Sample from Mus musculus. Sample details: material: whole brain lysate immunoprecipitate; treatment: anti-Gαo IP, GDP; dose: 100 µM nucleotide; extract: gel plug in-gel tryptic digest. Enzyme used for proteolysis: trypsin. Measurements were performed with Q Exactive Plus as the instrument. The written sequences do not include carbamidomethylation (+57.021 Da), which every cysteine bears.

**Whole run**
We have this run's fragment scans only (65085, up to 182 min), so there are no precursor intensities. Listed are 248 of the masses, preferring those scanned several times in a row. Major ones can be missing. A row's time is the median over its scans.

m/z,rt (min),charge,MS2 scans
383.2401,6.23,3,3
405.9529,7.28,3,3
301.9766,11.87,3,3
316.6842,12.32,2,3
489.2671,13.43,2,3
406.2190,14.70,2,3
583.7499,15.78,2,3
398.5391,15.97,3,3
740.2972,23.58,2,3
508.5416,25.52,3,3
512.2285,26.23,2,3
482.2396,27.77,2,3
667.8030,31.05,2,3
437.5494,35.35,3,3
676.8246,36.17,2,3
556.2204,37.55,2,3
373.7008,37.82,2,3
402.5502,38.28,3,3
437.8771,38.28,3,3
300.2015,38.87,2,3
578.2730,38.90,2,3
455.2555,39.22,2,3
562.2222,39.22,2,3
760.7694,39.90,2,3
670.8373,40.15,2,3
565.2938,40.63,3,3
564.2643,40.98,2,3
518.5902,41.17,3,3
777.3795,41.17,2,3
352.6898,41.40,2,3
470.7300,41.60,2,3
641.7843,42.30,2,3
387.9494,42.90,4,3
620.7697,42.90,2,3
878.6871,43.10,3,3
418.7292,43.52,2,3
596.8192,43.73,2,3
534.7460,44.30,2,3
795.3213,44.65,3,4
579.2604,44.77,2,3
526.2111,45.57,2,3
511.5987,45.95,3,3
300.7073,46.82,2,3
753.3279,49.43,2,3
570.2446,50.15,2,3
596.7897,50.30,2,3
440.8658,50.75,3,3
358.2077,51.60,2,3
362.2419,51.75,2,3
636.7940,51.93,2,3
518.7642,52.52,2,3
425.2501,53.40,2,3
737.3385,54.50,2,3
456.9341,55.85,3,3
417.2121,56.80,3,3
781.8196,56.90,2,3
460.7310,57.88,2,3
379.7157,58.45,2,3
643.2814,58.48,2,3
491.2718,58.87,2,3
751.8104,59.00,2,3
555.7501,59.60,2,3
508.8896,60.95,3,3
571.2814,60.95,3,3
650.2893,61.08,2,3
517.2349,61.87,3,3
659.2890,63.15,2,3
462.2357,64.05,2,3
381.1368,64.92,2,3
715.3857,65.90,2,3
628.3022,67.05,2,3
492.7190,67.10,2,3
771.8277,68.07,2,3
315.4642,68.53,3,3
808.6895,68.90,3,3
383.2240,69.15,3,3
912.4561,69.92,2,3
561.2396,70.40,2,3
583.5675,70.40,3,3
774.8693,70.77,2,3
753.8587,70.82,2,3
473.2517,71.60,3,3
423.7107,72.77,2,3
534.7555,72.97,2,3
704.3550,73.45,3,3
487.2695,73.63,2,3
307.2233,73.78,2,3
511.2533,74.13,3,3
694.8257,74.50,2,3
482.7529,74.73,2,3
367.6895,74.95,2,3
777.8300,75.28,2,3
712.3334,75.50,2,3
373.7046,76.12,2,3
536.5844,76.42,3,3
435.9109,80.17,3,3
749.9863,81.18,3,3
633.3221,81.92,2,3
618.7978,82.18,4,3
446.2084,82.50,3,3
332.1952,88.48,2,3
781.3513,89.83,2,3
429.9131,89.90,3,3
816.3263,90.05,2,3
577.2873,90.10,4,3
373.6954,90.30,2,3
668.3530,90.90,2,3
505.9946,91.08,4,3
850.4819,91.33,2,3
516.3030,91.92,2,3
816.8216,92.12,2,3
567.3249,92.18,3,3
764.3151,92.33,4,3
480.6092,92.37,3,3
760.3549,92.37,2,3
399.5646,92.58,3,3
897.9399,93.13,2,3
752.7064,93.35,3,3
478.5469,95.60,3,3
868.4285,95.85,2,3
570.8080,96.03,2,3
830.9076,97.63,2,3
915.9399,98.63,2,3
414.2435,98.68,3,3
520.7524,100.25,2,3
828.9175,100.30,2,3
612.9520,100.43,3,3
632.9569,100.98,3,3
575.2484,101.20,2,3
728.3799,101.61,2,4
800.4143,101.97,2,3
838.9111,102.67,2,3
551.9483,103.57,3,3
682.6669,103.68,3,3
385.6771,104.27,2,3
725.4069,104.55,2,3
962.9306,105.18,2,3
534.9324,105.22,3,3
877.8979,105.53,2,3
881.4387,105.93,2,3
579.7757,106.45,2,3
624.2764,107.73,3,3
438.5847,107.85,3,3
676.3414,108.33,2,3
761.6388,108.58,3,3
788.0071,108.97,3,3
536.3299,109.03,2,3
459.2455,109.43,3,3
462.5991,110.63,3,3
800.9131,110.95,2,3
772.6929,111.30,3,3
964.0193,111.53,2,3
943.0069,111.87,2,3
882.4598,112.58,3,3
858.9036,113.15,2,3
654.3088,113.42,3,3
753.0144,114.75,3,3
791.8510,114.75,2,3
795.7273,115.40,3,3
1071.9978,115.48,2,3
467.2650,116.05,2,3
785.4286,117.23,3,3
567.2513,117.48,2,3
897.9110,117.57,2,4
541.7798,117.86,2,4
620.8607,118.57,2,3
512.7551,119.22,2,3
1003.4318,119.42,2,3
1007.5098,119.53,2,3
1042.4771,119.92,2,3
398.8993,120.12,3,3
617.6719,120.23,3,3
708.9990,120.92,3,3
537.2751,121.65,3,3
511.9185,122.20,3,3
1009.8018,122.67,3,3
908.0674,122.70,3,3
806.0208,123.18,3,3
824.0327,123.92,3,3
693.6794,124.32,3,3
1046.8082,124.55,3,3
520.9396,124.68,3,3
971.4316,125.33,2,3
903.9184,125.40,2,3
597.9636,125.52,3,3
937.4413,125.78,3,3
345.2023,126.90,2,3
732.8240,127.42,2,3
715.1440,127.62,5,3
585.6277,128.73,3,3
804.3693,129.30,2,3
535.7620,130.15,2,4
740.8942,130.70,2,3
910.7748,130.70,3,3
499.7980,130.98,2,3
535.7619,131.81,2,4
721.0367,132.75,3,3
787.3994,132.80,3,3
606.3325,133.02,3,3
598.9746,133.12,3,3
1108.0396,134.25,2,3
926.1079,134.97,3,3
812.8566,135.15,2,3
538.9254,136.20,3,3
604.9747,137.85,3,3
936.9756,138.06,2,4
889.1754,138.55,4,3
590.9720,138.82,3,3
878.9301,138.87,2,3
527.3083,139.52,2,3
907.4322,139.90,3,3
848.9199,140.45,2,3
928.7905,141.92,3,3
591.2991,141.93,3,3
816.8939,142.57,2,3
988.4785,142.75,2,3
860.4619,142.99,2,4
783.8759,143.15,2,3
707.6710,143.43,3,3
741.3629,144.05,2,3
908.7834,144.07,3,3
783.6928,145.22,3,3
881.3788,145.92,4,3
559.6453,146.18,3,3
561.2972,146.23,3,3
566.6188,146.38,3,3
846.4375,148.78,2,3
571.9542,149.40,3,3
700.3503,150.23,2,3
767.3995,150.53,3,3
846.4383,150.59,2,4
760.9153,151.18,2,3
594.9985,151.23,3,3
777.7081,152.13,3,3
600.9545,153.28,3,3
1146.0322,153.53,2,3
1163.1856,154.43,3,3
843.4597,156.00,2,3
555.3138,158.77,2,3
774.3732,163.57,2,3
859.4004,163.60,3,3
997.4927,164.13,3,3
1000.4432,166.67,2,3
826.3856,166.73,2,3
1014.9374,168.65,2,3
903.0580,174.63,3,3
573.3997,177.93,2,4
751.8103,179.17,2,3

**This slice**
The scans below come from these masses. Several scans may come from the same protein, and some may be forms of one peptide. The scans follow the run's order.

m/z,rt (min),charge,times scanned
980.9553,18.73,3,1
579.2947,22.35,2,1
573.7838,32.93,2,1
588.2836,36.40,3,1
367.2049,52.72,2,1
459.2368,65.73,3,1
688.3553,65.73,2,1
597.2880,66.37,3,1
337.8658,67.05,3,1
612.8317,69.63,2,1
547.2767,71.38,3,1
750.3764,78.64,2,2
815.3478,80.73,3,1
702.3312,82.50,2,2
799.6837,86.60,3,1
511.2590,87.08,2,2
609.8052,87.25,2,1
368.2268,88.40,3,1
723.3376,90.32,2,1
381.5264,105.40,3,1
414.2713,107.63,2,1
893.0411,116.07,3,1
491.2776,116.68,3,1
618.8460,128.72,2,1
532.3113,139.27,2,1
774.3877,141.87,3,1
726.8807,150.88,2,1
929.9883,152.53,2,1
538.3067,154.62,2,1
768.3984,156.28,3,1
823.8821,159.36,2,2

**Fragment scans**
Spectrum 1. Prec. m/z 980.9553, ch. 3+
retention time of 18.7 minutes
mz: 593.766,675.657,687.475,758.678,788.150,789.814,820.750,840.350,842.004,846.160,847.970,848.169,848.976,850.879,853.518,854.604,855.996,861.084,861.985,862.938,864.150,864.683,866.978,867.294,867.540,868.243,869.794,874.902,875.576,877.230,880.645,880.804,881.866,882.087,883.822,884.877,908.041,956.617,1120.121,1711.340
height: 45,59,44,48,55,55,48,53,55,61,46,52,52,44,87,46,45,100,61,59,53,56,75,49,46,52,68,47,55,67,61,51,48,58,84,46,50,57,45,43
Annotated peaks: no ion series assigned
Likeliest peptide: no peptide assigned

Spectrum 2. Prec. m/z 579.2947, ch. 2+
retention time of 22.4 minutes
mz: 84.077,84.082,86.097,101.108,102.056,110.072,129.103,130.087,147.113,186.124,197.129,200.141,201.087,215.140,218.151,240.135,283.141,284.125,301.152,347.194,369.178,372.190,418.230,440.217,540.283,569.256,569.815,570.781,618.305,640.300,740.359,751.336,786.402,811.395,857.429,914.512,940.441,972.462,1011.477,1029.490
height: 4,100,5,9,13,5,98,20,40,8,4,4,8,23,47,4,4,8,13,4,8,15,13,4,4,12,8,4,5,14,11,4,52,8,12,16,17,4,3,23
Annotated peaks:
ion	m/z
imm. K-NH3	84.082
a1	101.108
imm. E	102.056
y1-H2O	129.103
y1-NH3	130.087
y1	147.113
b2	186.124
y2-H2O	200.141
AE internal	201.087
y2	218.151
APA internal	240.135
b3-H2O	283.141
b3-NH3	284.125
b3	301.152
y3	347.194
PAAE internal	369.178
b4	372.190
y4	418.230
PAAEA internal	440.217
b6	540.283
PAAEAE internal	569.256
parent-NH3++	570.781
y6	618.305
b8	740.359
y8	786.402
b9	811.395
b10	940.441
y10	972.462
b11	1011.477
y11	1029.490
Likeliest peptide: KGDAPAAEAEAK, secure, 99%
Source protein: Neuromodulin (Gap43, P06837)

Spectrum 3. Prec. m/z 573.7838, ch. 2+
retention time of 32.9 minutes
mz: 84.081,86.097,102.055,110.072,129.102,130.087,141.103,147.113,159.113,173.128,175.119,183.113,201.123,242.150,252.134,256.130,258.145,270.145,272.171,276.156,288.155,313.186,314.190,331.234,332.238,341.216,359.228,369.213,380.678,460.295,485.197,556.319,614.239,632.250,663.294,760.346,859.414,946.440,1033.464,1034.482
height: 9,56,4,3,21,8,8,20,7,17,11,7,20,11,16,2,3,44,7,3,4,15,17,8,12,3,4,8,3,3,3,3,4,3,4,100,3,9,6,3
Annotated peaks:
ion	m/z
imm. K-NH3	84.081
imm. L/I	86.097
imm. E	102.055
y1-H2O	129.102
y1-NH3	130.087
y1	147.113
a2	173.128
b2-H2O	183.113
b2	201.123
y2-H2O	258.145
b3-H2O	270.145
y2	276.156
b3	288.155
b4-H2O	369.213
y7++	380.678
PGNSE internal	485.197
PGNSEE internal	614.239
y6	663.294
y7	760.346
y8	859.414
y9	946.440
Likeliest peptide: ISSVPGNSEEK, secure, 99%
Source protein: G protein-activated inward rectifier potassium channel 1 (Kcnj3, P63250)

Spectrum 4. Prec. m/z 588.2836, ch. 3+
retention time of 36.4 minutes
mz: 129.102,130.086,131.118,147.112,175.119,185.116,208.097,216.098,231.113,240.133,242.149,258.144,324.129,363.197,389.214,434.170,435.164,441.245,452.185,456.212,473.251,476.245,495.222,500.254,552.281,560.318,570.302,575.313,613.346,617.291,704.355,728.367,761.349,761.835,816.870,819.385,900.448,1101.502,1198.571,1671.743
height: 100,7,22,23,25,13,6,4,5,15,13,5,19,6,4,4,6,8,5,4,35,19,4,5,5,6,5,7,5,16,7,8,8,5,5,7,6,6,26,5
Annotated peaks:
ion	m/z
y1-H2O	129.102
y1-NH3	130.086
y1	147.112
b2	242.149
y2-NH3	258.144
GEH internal	324.129
y3	389.214
QGEH internal	452.185
y4	476.245
PGPQD internal	495.222
y5	575.313
y6	704.355
y14++	761.349
y15-NH3++	816.870
y7	819.385
y11	1198.571
Likeliest peptide: IQGEHPGPQDEVSNQK, secure, 99%
Source protein: Gasdermin-E (Gsdme, Q9Z2D3)

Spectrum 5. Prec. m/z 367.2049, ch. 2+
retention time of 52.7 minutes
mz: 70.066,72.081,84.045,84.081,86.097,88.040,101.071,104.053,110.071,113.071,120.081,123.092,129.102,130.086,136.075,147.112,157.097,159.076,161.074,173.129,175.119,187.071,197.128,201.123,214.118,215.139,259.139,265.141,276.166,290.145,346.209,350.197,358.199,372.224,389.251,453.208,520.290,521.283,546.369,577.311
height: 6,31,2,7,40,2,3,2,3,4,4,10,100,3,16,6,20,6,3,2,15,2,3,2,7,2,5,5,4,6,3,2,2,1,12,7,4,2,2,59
Annotated peaks:
ion	m/z
imm. V	72.081
imm. L/I	86.097
imm. M	104.053
a2	129.102
b2	157.097
y1	175.119
LT-H2O internal	197.128
b3	214.118
LT internal	215.139
y2-NH3	259.139
y2	276.166
parent-H2O++	358.199
y3-NH3	372.224
y3	389.251
y4	520.290
y5	577.311
Likeliest peptide: GVGMLTR, secure, 99%
Source protein: Nck-associated protein 1 (Nckap1, P28660)

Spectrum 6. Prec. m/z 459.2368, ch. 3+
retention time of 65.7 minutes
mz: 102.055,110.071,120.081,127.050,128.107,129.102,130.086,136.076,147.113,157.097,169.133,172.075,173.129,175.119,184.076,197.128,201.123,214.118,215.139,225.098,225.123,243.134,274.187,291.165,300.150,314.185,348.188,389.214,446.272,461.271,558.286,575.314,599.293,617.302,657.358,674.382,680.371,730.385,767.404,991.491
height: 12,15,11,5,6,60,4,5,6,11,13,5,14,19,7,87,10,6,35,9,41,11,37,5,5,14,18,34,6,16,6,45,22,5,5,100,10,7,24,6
Annotated peaks:
ion	m/z
imm. E	102.055
imm. H	110.071
imm. F	120.081
a2	129.102
b2	157.097
y1	175.119
y4	446.272
y6	680.371
y7	767.404
y9	991.491
Likeliest peptide: GVVESHSSFGTLR, secure, 99%
Source protein: Gasdermin-E (Gsdme, Q9Z2D3)

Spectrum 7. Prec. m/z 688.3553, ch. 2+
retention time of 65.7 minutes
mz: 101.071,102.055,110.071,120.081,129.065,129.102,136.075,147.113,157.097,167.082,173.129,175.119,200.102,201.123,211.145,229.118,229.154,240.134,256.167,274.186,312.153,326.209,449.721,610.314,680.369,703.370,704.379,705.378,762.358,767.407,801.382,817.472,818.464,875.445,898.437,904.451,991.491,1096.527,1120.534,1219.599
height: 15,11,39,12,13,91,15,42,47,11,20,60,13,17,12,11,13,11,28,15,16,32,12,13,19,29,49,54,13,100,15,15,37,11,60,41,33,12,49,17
Same neutral mass as scan 6, in a different charge state and at about the same time. Shared peaks include that scan's b2, y1, y6, y7 and y9.
Annotated peaks:
ion	m/z
imm. E	102.055
imm. H	110.071
imm. F	120.081
a2	129.102
b2	157.097
y1	175.119
VE-CO internal	201.123
VE internal	229.118
b3	256.167
y11++	610.314
y6	680.369
y7	767.407
y8	904.451
y9	991.491
y10	1120.534
y11	1219.599
Likeliest peptide: GVVESHSSFGTLR, probable, 90%
Source protein: Gasdermin-E (Gsdme, Q9Z2D3)

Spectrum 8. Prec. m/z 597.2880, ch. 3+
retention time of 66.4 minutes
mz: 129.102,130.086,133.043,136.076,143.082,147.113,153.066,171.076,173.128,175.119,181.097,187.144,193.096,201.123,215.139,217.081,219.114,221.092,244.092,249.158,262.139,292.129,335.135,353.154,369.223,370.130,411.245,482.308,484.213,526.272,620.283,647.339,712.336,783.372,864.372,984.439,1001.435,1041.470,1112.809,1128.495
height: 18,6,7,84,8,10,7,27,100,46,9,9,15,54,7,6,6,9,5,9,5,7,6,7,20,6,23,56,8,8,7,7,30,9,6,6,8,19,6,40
Annotated peaks:
ion	m/z
imm. Y	136.076
a2	173.128
y1	175.119
GY-CO internal	193.096
b2	201.123
GY internal	221.092
YQ internal	292.129
y3	411.245
y10-NH3++	484.213
y4	526.272
y6	712.336
y7	783.372
y10	984.439
y11	1041.470
y12	1128.495
Likeliest peptide: SLLGYQSGGGSAGEDHVR, secure, 99%
Source protein: Cytochrome P450 20A1 (Cyp20a1, Q8BKE6)

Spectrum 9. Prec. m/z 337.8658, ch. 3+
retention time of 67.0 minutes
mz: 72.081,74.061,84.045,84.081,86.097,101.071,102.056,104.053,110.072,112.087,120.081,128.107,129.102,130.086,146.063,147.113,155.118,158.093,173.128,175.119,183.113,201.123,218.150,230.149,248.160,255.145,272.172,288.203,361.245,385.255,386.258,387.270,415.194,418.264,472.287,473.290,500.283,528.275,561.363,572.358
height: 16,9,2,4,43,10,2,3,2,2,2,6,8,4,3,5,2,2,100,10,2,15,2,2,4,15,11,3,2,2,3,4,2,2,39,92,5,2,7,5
Annotated peaks:
ion	m/z
y1++	74.061
imm. K-NH3	84.081
imm. L/I	86.097
imm. H	110.072
y1-H2O	129.102
y1-NH3	130.086
y1	147.113
a2	201.123
y2	218.150
Likeliest peptide: LDTTHLLAK, probable, 90%
Source protein: Epimerase family protein SDR39U1 (Sdr39u1, Q5M8N4)

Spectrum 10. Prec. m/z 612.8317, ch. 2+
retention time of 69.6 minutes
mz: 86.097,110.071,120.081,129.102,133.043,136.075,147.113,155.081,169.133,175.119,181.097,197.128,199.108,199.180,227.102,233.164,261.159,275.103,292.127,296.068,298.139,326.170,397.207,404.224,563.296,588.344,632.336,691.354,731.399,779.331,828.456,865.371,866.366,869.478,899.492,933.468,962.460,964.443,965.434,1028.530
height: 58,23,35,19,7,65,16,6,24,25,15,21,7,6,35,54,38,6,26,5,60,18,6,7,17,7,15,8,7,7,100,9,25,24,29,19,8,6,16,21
Annotated peaks:
ion	m/z
imm. L/I	86.097
a2	169.133
y1	175.119
b2	197.128
PEA internal	298.139
b3	326.170
b4	397.207
y3	404.224
y10++	563.296
y5	632.336
y6	731.399
y7	828.456
y8	899.492
y9	1028.530
Likeliest peptide: VPEAPVIDTQR, secure, 99%
Source protein: Tripartite motif-containing protein 46 (Trim46, Q7TNM2)

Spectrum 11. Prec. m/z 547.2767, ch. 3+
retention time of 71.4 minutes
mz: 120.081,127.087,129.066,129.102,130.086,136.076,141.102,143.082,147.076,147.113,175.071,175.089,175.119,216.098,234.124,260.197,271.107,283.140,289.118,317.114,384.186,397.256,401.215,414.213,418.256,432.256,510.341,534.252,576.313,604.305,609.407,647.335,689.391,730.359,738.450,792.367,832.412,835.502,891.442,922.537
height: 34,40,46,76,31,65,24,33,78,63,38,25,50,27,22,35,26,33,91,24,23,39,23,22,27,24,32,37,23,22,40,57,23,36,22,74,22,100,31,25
Annotated peaks:
ion	m/z
y1-H2O	129.102
y1-NH3	130.086
a2	147.076
y1	147.113
b2	175.071
y2	260.197
PAN internal	283.140
PANT internal	384.186
y3	397.256
y7++	418.256
y4	510.341
PEVIH internal	576.313
y5	609.407
y6	738.450
y7	835.502
y8	922.537
Likeliest peptide: SSPANTCSPEVIHLK, secure, 99%
Source protein: Diacylglycerol kinase beta (Dgkb, Q6NS52)

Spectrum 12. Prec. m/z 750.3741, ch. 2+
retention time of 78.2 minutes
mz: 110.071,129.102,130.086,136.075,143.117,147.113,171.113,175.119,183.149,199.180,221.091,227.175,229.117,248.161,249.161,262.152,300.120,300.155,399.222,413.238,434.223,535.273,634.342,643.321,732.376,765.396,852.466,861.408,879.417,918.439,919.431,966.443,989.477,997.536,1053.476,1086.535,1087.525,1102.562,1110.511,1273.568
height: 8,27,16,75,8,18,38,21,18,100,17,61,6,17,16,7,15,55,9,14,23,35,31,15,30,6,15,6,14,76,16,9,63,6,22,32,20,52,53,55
Annotated peaks:
ion	m/z
y1-H2O	129.102
y1-NH3	130.086
imm. Y	136.075
y1	147.113
a2	199.180
YG internal	221.091
b2	227.175
y2	248.161
y4	434.223
y5	535.273
y6	634.342
y7	765.396
y8-H2O	861.408
y8	879.417
y9	966.443
y10	1053.476
y11	1110.511
y12	1273.568
Likeliest peptide: ILYGSSNMVTGETK, secure, 99%
Source protein: Synaptic vesicle membrane protein VAT-1 homolog-like (Vat1l, Q80TB8)

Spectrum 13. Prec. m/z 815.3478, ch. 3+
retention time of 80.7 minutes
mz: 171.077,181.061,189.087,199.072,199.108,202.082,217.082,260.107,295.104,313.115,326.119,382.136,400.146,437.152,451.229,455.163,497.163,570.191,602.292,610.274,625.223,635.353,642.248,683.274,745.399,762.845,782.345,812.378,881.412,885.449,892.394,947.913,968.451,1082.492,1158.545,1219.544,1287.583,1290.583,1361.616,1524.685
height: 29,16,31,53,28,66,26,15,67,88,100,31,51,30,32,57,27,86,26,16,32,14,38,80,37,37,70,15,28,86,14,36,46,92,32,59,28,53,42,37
Annotated peaks: no ion series assigned
Likeliest peptide: no peptide assigned

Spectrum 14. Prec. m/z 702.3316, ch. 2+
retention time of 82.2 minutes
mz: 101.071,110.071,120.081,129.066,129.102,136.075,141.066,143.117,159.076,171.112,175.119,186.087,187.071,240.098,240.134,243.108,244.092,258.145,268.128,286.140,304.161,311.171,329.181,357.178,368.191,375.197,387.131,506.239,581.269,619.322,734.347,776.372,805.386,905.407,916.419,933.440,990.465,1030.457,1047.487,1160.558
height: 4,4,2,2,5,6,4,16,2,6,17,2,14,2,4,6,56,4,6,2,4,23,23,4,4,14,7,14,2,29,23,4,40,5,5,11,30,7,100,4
Annotated peaks:
ion	m/z
imm. Q	101.071
GL-CO internal	143.117
a2	159.076
GL internal	171.112
y1	175.119
GQ internal	186.087
b2	187.071
GGQ internal	243.108
b3	244.092
DGL internal	286.140
y2	304.161
a4	329.181
b4	357.178
y3	375.197
y4	506.239
b7-H2O	581.269
y5	619.322
y6	734.347
y7	805.386
y8-NH3	916.419
y8	933.440
y9	990.465
y10-NH3	1030.457
y10	1047.487
Likeliest peptide: ADGLGGQADLMAER, secure, 99%
Source protein: Synaptic vesicle glycoprotein 2B (Sv2b, Q8BG39)

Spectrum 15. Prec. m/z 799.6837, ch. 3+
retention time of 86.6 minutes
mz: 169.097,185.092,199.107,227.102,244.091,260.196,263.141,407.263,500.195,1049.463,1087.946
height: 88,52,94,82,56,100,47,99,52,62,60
Annotated peaks:
ion	m/z
b2	169.097
PE-CO internal	199.107
PE internal	227.102
DQ internal	244.091
y2	260.196
y3	407.263
b5	500.195
y18++	1049.463
Likeliest peptide: APESDMGDEDQDQERDAVFLK as its M+2 isotope, probable, 90%
Source protein: Band 4.1-like protein 1 (Epb41l1, Q9Z2H5)

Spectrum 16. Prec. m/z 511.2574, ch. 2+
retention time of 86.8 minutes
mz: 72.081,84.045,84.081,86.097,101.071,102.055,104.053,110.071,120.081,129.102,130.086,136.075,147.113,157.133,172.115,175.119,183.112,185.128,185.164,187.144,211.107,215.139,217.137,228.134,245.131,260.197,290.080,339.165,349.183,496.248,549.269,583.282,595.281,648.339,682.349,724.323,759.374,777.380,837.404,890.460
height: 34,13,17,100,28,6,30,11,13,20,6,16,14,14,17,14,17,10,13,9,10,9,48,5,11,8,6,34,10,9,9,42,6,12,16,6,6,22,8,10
Annotated peaks:
ion	m/z
imm. V	72.081
imm. E-H2O	84.045
imm. K-NH3	84.081
imm. L/I	86.097
imm. E	102.055
imm. M	104.053
y1-H2O	129.102
y1-NH3	130.086
y1	147.113
a2	217.137
b2	245.131
y2	260.197
CE internal	290.080
y4	549.269
y5	648.339
y6-H2O	759.374
y6	777.380
y7	890.460
Likeliest peptide: MLEVCELK, secure, 99%
Source protein: Phosphatidylinositol-3-phosphate phosphatase MTMR7 (Mtmr7, Q9Z2C9)

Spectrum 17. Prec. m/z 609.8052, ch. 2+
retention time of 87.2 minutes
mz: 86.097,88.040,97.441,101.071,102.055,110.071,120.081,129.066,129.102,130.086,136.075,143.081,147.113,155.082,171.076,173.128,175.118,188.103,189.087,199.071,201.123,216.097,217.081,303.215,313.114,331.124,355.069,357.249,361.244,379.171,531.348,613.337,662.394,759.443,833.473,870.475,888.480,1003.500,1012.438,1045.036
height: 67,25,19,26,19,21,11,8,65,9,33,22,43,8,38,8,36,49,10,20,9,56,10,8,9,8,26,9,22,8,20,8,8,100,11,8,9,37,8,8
Annotated peaks:
ion	m/z
imm. L/I	86.097
imm. D	88.040
imm. E	102.055
y1-H2O	129.102
y1-NH3	130.086
y1	147.113
a2	188.103
TD-CO internal	189.087
b2-NH3	199.071
b2	216.097
TD internal	217.081
b3-H2O	313.114
b3	331.124
y3	361.244
y5	531.348
PMGITL internal	613.337
y6	662.394
y7	759.443
y8-H2O	870.475
y8	888.480
Likeliest peptide: NTDEPMGITLK, secure, 99%
Source protein: Peripheral plasma membrane protein CASK (Cask, O70589)

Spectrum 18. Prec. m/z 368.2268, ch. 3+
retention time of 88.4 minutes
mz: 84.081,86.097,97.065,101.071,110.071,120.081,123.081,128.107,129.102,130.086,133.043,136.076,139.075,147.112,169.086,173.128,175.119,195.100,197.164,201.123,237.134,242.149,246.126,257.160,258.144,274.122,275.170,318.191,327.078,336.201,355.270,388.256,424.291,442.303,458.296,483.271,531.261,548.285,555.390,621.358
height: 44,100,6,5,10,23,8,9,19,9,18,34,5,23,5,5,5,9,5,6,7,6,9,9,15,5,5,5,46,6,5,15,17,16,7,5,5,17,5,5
Annotated peaks:
ion	m/z
imm. K-NH3	84.081
imm. L/I	86.097
imm. Q	101.071
y1-H2O	129.102
y1-NH3	130.086
imm. C(cam)	133.043
y1	147.112
LS-CO internal	173.128
LS internal	201.123
LQ internal	242.149
LC-CO internal	246.126
y2-H2O	257.160
y2-NH3	258.144
LC internal	274.122
y2	275.170
b3	355.270
y3	388.256
b4-H2O	424.291
b4	442.303
y4-NH3	531.261
y4	548.285
b5	555.390
Likeliest peptide: KLLSLCLQK, secure, 99%
Source protein: STE20/SPS1-related proline-alanine-rich protein kinase (Stk39, Q9Z1W9)

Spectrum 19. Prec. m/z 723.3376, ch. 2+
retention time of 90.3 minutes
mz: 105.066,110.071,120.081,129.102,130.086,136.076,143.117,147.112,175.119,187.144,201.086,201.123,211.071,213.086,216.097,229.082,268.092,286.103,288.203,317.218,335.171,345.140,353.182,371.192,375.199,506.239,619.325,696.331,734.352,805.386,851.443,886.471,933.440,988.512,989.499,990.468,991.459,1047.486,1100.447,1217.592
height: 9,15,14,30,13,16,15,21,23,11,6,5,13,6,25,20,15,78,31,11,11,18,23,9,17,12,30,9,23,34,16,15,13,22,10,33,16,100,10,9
Compared with scan 14, this peptide measures about 42.01 Da heavier. Recurring here: that scan's y3, y4, y5, y6, y7, y8, y9 and y10. Moved by the same mass: that scan's b2 to 229.082, b3 to 286.103.
Annotated peaks:
ion	m/z
y1	175.119
a2	201.086
b2-H2O	211.071
b2	229.082
b3-H2O	268.092
b3	286.103
y3	375.199
y4	506.239
y5	619.325
y6	734.352
y7	805.386
y8	933.440
y9	990.468
y10	1047.486
y12	1217.592
Likeliest peptide: [+42.0106]-ADGLGGQADLMAER, probable, 85% or another sequence or form, outside chance, 15%
Source protein: Synaptic vesicle glycoprotein 2B (Sv2b, Q8BG39)

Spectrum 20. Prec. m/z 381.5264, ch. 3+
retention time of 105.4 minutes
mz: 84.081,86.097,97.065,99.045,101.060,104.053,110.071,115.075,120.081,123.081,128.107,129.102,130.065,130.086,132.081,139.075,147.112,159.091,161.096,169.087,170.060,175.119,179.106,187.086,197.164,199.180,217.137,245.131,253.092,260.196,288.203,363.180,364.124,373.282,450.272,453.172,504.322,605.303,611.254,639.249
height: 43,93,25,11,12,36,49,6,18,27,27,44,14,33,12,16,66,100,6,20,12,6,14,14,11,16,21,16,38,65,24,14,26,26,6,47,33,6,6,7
Annotated peaks:
ion	m/z
imm. K-NH3	84.081
imm. L/I	86.097
imm. M	104.053
imm. H	110.071
y1-H2O	129.102
y1-NH3	130.086
y1	147.112
imm. W	159.091
MI-CO internal	217.137
MI internal	245.131
b2	253.092
y2	260.196
b3-H2O	364.124
y3	373.282
b4	453.172
y4	504.322
a5	611.254
b5	639.249
Likeliest peptide: HDEAWMILK, secure, 99%
Source protein: Synaptic vesicle glycoprotein 2B (Sv2b, Q8BG39) (or a close relative)

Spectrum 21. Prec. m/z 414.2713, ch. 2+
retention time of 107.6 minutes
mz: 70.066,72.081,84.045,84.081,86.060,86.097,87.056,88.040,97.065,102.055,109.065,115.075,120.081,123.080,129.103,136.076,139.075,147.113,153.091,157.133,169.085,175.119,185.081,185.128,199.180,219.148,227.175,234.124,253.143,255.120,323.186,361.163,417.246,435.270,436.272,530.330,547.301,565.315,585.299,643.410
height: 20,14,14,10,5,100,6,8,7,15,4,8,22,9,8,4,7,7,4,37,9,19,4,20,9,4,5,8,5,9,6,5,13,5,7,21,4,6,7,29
Annotated peaks:
ion	m/z
imm. E-H2O	84.045
imm. L/I	86.097
imm. E	102.055
a2	157.133
y1	175.119
b2	185.128
LL-CO internal	199.180
LL internal	227.175
y3	417.246
y4	530.330
y5	643.410
Likeliest peptide: ALLLLER, probable, 85% or ALLELLR, outside chance, 10%
Different peptides fit this precursor.
Source protein: Telomere length regulation protein TEL2 homolog (Telo2, Q9DC40) (or a close relative)

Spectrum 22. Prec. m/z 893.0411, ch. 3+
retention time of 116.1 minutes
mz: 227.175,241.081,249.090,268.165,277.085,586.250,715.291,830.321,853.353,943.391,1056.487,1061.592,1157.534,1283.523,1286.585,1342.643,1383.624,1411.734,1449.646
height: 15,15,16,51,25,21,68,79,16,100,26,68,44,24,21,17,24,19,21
Annotated peaks:
ion	m/z
II internal	227.175
a2	249.090
b2	277.085
y5	586.250
y6	715.291
y7	830.321
y8	943.391
y9	1056.487
y10	1157.534
y11	1286.585
y12	1449.646
Likeliest peptide: M[+15.9949]EDEEELAHQYETIIDECGHGR, probable, 90%
Source protein: Synaptic vesicle glycoprotein 2B (Sv2b, Q8BG39)

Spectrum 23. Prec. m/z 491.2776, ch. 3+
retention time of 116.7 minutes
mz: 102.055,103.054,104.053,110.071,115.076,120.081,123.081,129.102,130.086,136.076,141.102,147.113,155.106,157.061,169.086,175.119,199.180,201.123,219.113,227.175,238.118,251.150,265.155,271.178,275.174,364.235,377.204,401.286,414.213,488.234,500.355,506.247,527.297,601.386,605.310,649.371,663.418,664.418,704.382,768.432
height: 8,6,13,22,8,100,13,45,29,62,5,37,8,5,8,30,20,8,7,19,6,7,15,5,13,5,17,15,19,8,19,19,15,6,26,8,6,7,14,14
Annotated peaks:
ion	m/z
imm. E	102.055
imm. H	110.071
y1-H2O	129.102
y1-NH3	130.086
imm. Y	136.076
y1	147.113
LL-CO internal	199.180
LL internal	227.175
LH internal	251.150
LHL internal	364.235
y3	377.204
b3	414.213
y4-H2O	488.234
y4	506.247
b4	527.297
y5	605.310
y6	704.382
b6	768.432
Likeliest peptide: YLHLLQVVETEK, secure, 99%
Source protein: Ras-specific guanine nucleotide-releasing factor 1 (Rasgrf1, P27671)

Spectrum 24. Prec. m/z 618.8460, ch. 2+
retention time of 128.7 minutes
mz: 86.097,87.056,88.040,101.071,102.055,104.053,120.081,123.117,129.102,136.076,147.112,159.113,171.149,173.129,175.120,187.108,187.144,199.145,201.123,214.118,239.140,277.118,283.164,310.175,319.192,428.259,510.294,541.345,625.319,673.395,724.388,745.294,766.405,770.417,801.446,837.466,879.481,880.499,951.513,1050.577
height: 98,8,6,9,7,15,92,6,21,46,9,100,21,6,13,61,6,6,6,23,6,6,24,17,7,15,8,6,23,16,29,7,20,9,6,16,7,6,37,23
Annotated peaks:
ion	m/z
imm. L/I	86.097
imm. N	87.056
imm. D	88.040
y1-H2O	129.102
imm. Y	136.076
y1	147.112
a2	159.113
VV-CO internal	171.149
SI-CO internal	173.129
b2	187.108
VV internal	199.145
SI internal	201.123
VN internal	214.118
y2	310.175
y4	510.294
y5	625.319
y6	724.388
y7	837.466
y8	951.513
y9	1050.577
Likeliest peptide: SVVNLVDSIYK, secure, 99%
Source protein: Disintegrin and metalloproteinase domain-containing protein 23 (Adam23, Q9R1V7)

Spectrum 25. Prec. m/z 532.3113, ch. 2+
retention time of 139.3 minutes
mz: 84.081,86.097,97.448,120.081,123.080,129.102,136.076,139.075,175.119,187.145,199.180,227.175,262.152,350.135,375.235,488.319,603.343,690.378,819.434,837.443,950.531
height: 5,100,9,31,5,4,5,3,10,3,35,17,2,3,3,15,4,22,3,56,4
Annotated peaks:
ion	m/z
imm. L/I	86.097
imm. F	120.081
y1	175.119
a2	199.180
b2	227.175
y2	262.152
FSD internal	350.135
y3	375.235
y4	488.319
y5	603.343
y6	690.378
y7-H2O	819.434
y7	837.443
y8	950.531
Likeliest peptide: ILFSDILSR, secure, 99%
Source protein: Ubiquitin-protein ligase E3B (Ube3b, Q9ES34)

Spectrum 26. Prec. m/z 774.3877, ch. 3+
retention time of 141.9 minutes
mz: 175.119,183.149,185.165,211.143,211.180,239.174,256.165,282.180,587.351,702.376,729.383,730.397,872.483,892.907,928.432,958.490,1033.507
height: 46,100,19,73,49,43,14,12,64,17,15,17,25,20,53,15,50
Annotated peaks:
ion	m/z
y1	175.119
PL-CO internal	183.149
PL internal	211.143
b3	256.165
PLA internal	282.180
y5	587.351
y6	702.376
y8	872.483
y17++	892.907
y18++	928.432
y20++	1033.507
Likeliest peptide: GVVPLAGTDGETTTQGLDGLLER, carrying a sodium ion in place of a proton (+21.982 Da) at an undetermined site, uncertain, 40% or another sequence or form, uncertain, 60%
Source protein: Fructose-bisphosphate aldolase C (Aldoc, P05063), if the peptide is right

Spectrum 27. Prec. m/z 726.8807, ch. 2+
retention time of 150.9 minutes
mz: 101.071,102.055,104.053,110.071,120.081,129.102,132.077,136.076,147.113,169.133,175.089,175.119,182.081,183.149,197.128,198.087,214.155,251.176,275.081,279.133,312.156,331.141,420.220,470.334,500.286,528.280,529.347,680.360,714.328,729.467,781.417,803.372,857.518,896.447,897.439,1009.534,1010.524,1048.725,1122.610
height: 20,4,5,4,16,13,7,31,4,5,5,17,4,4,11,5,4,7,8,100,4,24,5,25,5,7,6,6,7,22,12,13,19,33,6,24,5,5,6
Annotated peaks:
ion	m/z
imm. Q	101.071
imm. M	104.053
imm. F	120.081
a2	175.089
y1	175.119
b3	331.141
y4	420.220
y6	680.360
y7	781.417
y8	896.447
y9	1009.534
y10	1122.610
Likeliest peptide: MAQLLDTFLSTGR, secure, 99%
Source protein: Telomere length regulation protein TEL2 homolog (Telo2, Q9DC40)

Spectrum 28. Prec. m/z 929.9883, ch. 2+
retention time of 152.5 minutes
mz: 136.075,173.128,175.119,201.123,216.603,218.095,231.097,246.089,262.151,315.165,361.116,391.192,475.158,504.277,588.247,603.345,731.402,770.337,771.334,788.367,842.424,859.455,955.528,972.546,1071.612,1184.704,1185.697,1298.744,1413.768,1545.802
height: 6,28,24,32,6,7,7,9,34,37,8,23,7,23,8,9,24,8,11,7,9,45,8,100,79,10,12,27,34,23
Annotated peaks:
ion	m/z
a2	173.128
y1	175.119
b2	201.123
NM-CO internal	218.095
NM internal	246.089
y2	262.151
b3	315.165
NMD internal	361.116
y3	391.192
NMDN internal	475.158
y4	504.277
y5	603.345
y6	731.402
b7-NH3	771.334
y7	859.455
y8	972.546
y9	1071.612
y10	1184.704
y11	1298.744
y12	1413.768
Likeliest peptide: TVNMDNLVLQQVLESR, secure, 99%
Source protein: Gasdermin-E (Gsdme, Q9Z2D3)

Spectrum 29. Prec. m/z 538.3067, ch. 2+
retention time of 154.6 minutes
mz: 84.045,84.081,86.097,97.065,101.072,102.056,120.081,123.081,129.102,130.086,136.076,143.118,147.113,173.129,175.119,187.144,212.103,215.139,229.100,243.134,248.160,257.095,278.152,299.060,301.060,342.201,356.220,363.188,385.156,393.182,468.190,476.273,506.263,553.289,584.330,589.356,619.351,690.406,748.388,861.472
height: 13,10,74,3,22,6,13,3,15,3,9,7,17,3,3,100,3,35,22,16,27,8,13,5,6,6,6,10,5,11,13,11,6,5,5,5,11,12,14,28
Annotated peaks:
ion	m/z
imm. E-H2O	84.045
imm. K-NH3	84.081
imm. L/I	86.097
imm. E	102.056
y1-H2O	129.102
y1-NH3	130.086
y1	147.113
a2	187.144
b2	215.139
LE internal	243.134
y2	278.152
LLD internal	342.201
LLE internal	356.220
y3	393.182
y4	506.263
y5	619.351
y6	748.388
y7	861.472
Likeliest peptide: TLLELLDMK, secure, 99%
Source protein: Uridine-cytidine kinase-like 1 (Uckl1, Q91YL3)

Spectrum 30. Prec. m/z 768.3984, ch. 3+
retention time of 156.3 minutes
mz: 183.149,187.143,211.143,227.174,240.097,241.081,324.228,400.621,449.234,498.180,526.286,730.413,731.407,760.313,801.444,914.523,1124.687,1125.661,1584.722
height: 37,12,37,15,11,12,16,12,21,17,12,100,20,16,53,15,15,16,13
Annotated peaks:
ion	m/z
PL-CO internal	183.149
PL internal	211.143
LL internal	227.174
b2-H2O	240.097
b2-NH3	241.081
PLI internal	324.228
y4	449.234
b4-H2O	498.180
y7	730.413
b6	760.313
y8	801.444
y9	914.523
y11	1124.687
Likeliest peptide: EQEEMLLMSSPLIAPAITNSK as its M+1 isotope, probable, 90%
Source protein: G protein-activated inward rectifier potassium channel 1 (Kcnj3, P63250)

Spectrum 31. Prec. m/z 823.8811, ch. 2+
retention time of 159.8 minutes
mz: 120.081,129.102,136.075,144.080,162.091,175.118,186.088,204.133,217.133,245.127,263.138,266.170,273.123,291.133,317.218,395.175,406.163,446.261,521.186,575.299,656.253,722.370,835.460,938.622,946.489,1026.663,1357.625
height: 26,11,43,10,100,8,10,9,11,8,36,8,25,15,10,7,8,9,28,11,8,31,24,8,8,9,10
Annotated peaks:
ion	m/z
imm. F	120.081
y1-H2O	129.102
imm. Y	136.075
a1	162.091
y2	204.133
a2	263.138
b2-H2O	273.123
b2	291.133
y3	317.218
b3	406.163
y4	446.261
b4	521.186
y5	575.299
y6	722.370
y7	835.460
y8-NH3	946.489
Likeliest peptide: [+42.0106]-FTDDYQLFEELGK, probable, 90%
Source protein: Calcium/calmodulin-dependent protein kinase type II subunit gamma (Camk2g, Q923T9)

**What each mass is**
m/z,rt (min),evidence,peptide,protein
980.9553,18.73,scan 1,no label,-
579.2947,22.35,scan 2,KGDAPAAEAEAK,Gap43
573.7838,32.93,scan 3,ISSVPGNSEEK,Kcnj3
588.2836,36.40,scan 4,IQGEHPGPQDEVSNQK,Gsdme
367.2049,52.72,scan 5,GVGMLTR,Nckap1
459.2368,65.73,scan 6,GVVESHSSFGTLR,Gsdme
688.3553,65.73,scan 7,GVVESHSSFGTLR,Gsdme
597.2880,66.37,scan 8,SLLGYQSGGGSAGEDHVR,Cyp20a1
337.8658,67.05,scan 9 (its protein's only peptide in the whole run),LDTTHLLAK,Sdr39u1 (rests on one peptide)
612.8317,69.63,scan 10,VPEAPVIDTQR,Trim46
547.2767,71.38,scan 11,SSPANTCSPEVIHLK,Dgkb
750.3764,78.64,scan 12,ILYGSSNMVTGETK,Vat1l
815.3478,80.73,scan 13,no label,-
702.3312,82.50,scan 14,ADGLGGQADLMAER,Sv2b
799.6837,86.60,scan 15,APESDMGDEDQDQERDAVFLK as its M+2 isotope,Epb41l1
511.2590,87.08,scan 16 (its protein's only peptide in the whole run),MLEVCELK,Mtmr7 (rests on one peptide)
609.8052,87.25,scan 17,NTDEPMGITLK,Cask
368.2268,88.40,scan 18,KLLSLCLQK,Stk39
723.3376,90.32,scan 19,[+42.0106]-ADGLGGQADLMAER,Sv2b
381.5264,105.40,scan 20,HDEAWMILK,Sv2b (or a close relative)
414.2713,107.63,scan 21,ALLLLER,Telo2 (or a close relative)
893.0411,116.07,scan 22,M[+15.9949]EDEEELAHQYETIIDECGHGR,Sv2b
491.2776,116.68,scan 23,YLHLLQVVETEK,Rasgrf1
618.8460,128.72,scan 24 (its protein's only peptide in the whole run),SVVNLVDSIYK,Adam23 (rests on one peptide)
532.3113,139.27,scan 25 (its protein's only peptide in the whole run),ILFSDILSR,Ube3b (rests on one peptide)
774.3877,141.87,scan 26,GVVPLAGTDGETTTQGLDGLLER with a sodium ion in place of a proton (+21.982 Da) (unlocalised) (only a guess),"Aldoc, if the peptide is right"
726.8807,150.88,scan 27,MAQLLDTFLSTGR,Telo2
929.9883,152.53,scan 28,TVNMDNLVLQQVLESR,Gsdme
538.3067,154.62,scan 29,TLLELLDMK,Uckl1
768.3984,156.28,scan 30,EQEEMLLMSSPLIAPAITNSK as its M+1 isotope,Kcnj3
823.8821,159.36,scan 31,[+42.0106]-FTDDYQLFEELGK,Camk2g

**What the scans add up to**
- Scans 3 and 30: 2 peptides of G protein-activated inward rectifier potassium channel 1 (Kcnj3, P63250). These scans cover residues 360-380 and 440-450 of its 501 residues.
- Scans 4, 6, 7 and 28: 3 peptides of Gasdermin-E (Gsdme, Q9Z2D3). These scans cover residues 107-119, 136-151 and 369-384 of its 512 residues.
- Scans 14, 19, 20 and 22: 3 peptides of Synaptic vesicle glycoprotein 2B (Sv2b, Q8BG39). These scans cover residues 71-106 and 310-318 of its 683 residues. 1 of the peptides could also come from a close relative.
- Scans 21 and 27: 2 peptides of Telomere length regulation protein TEL2 homolog (Telo2, Q9DC40). These scans cover residues 120-132 and 821-827 of its 840 residues. 1 of the peptides could also come from a close relative.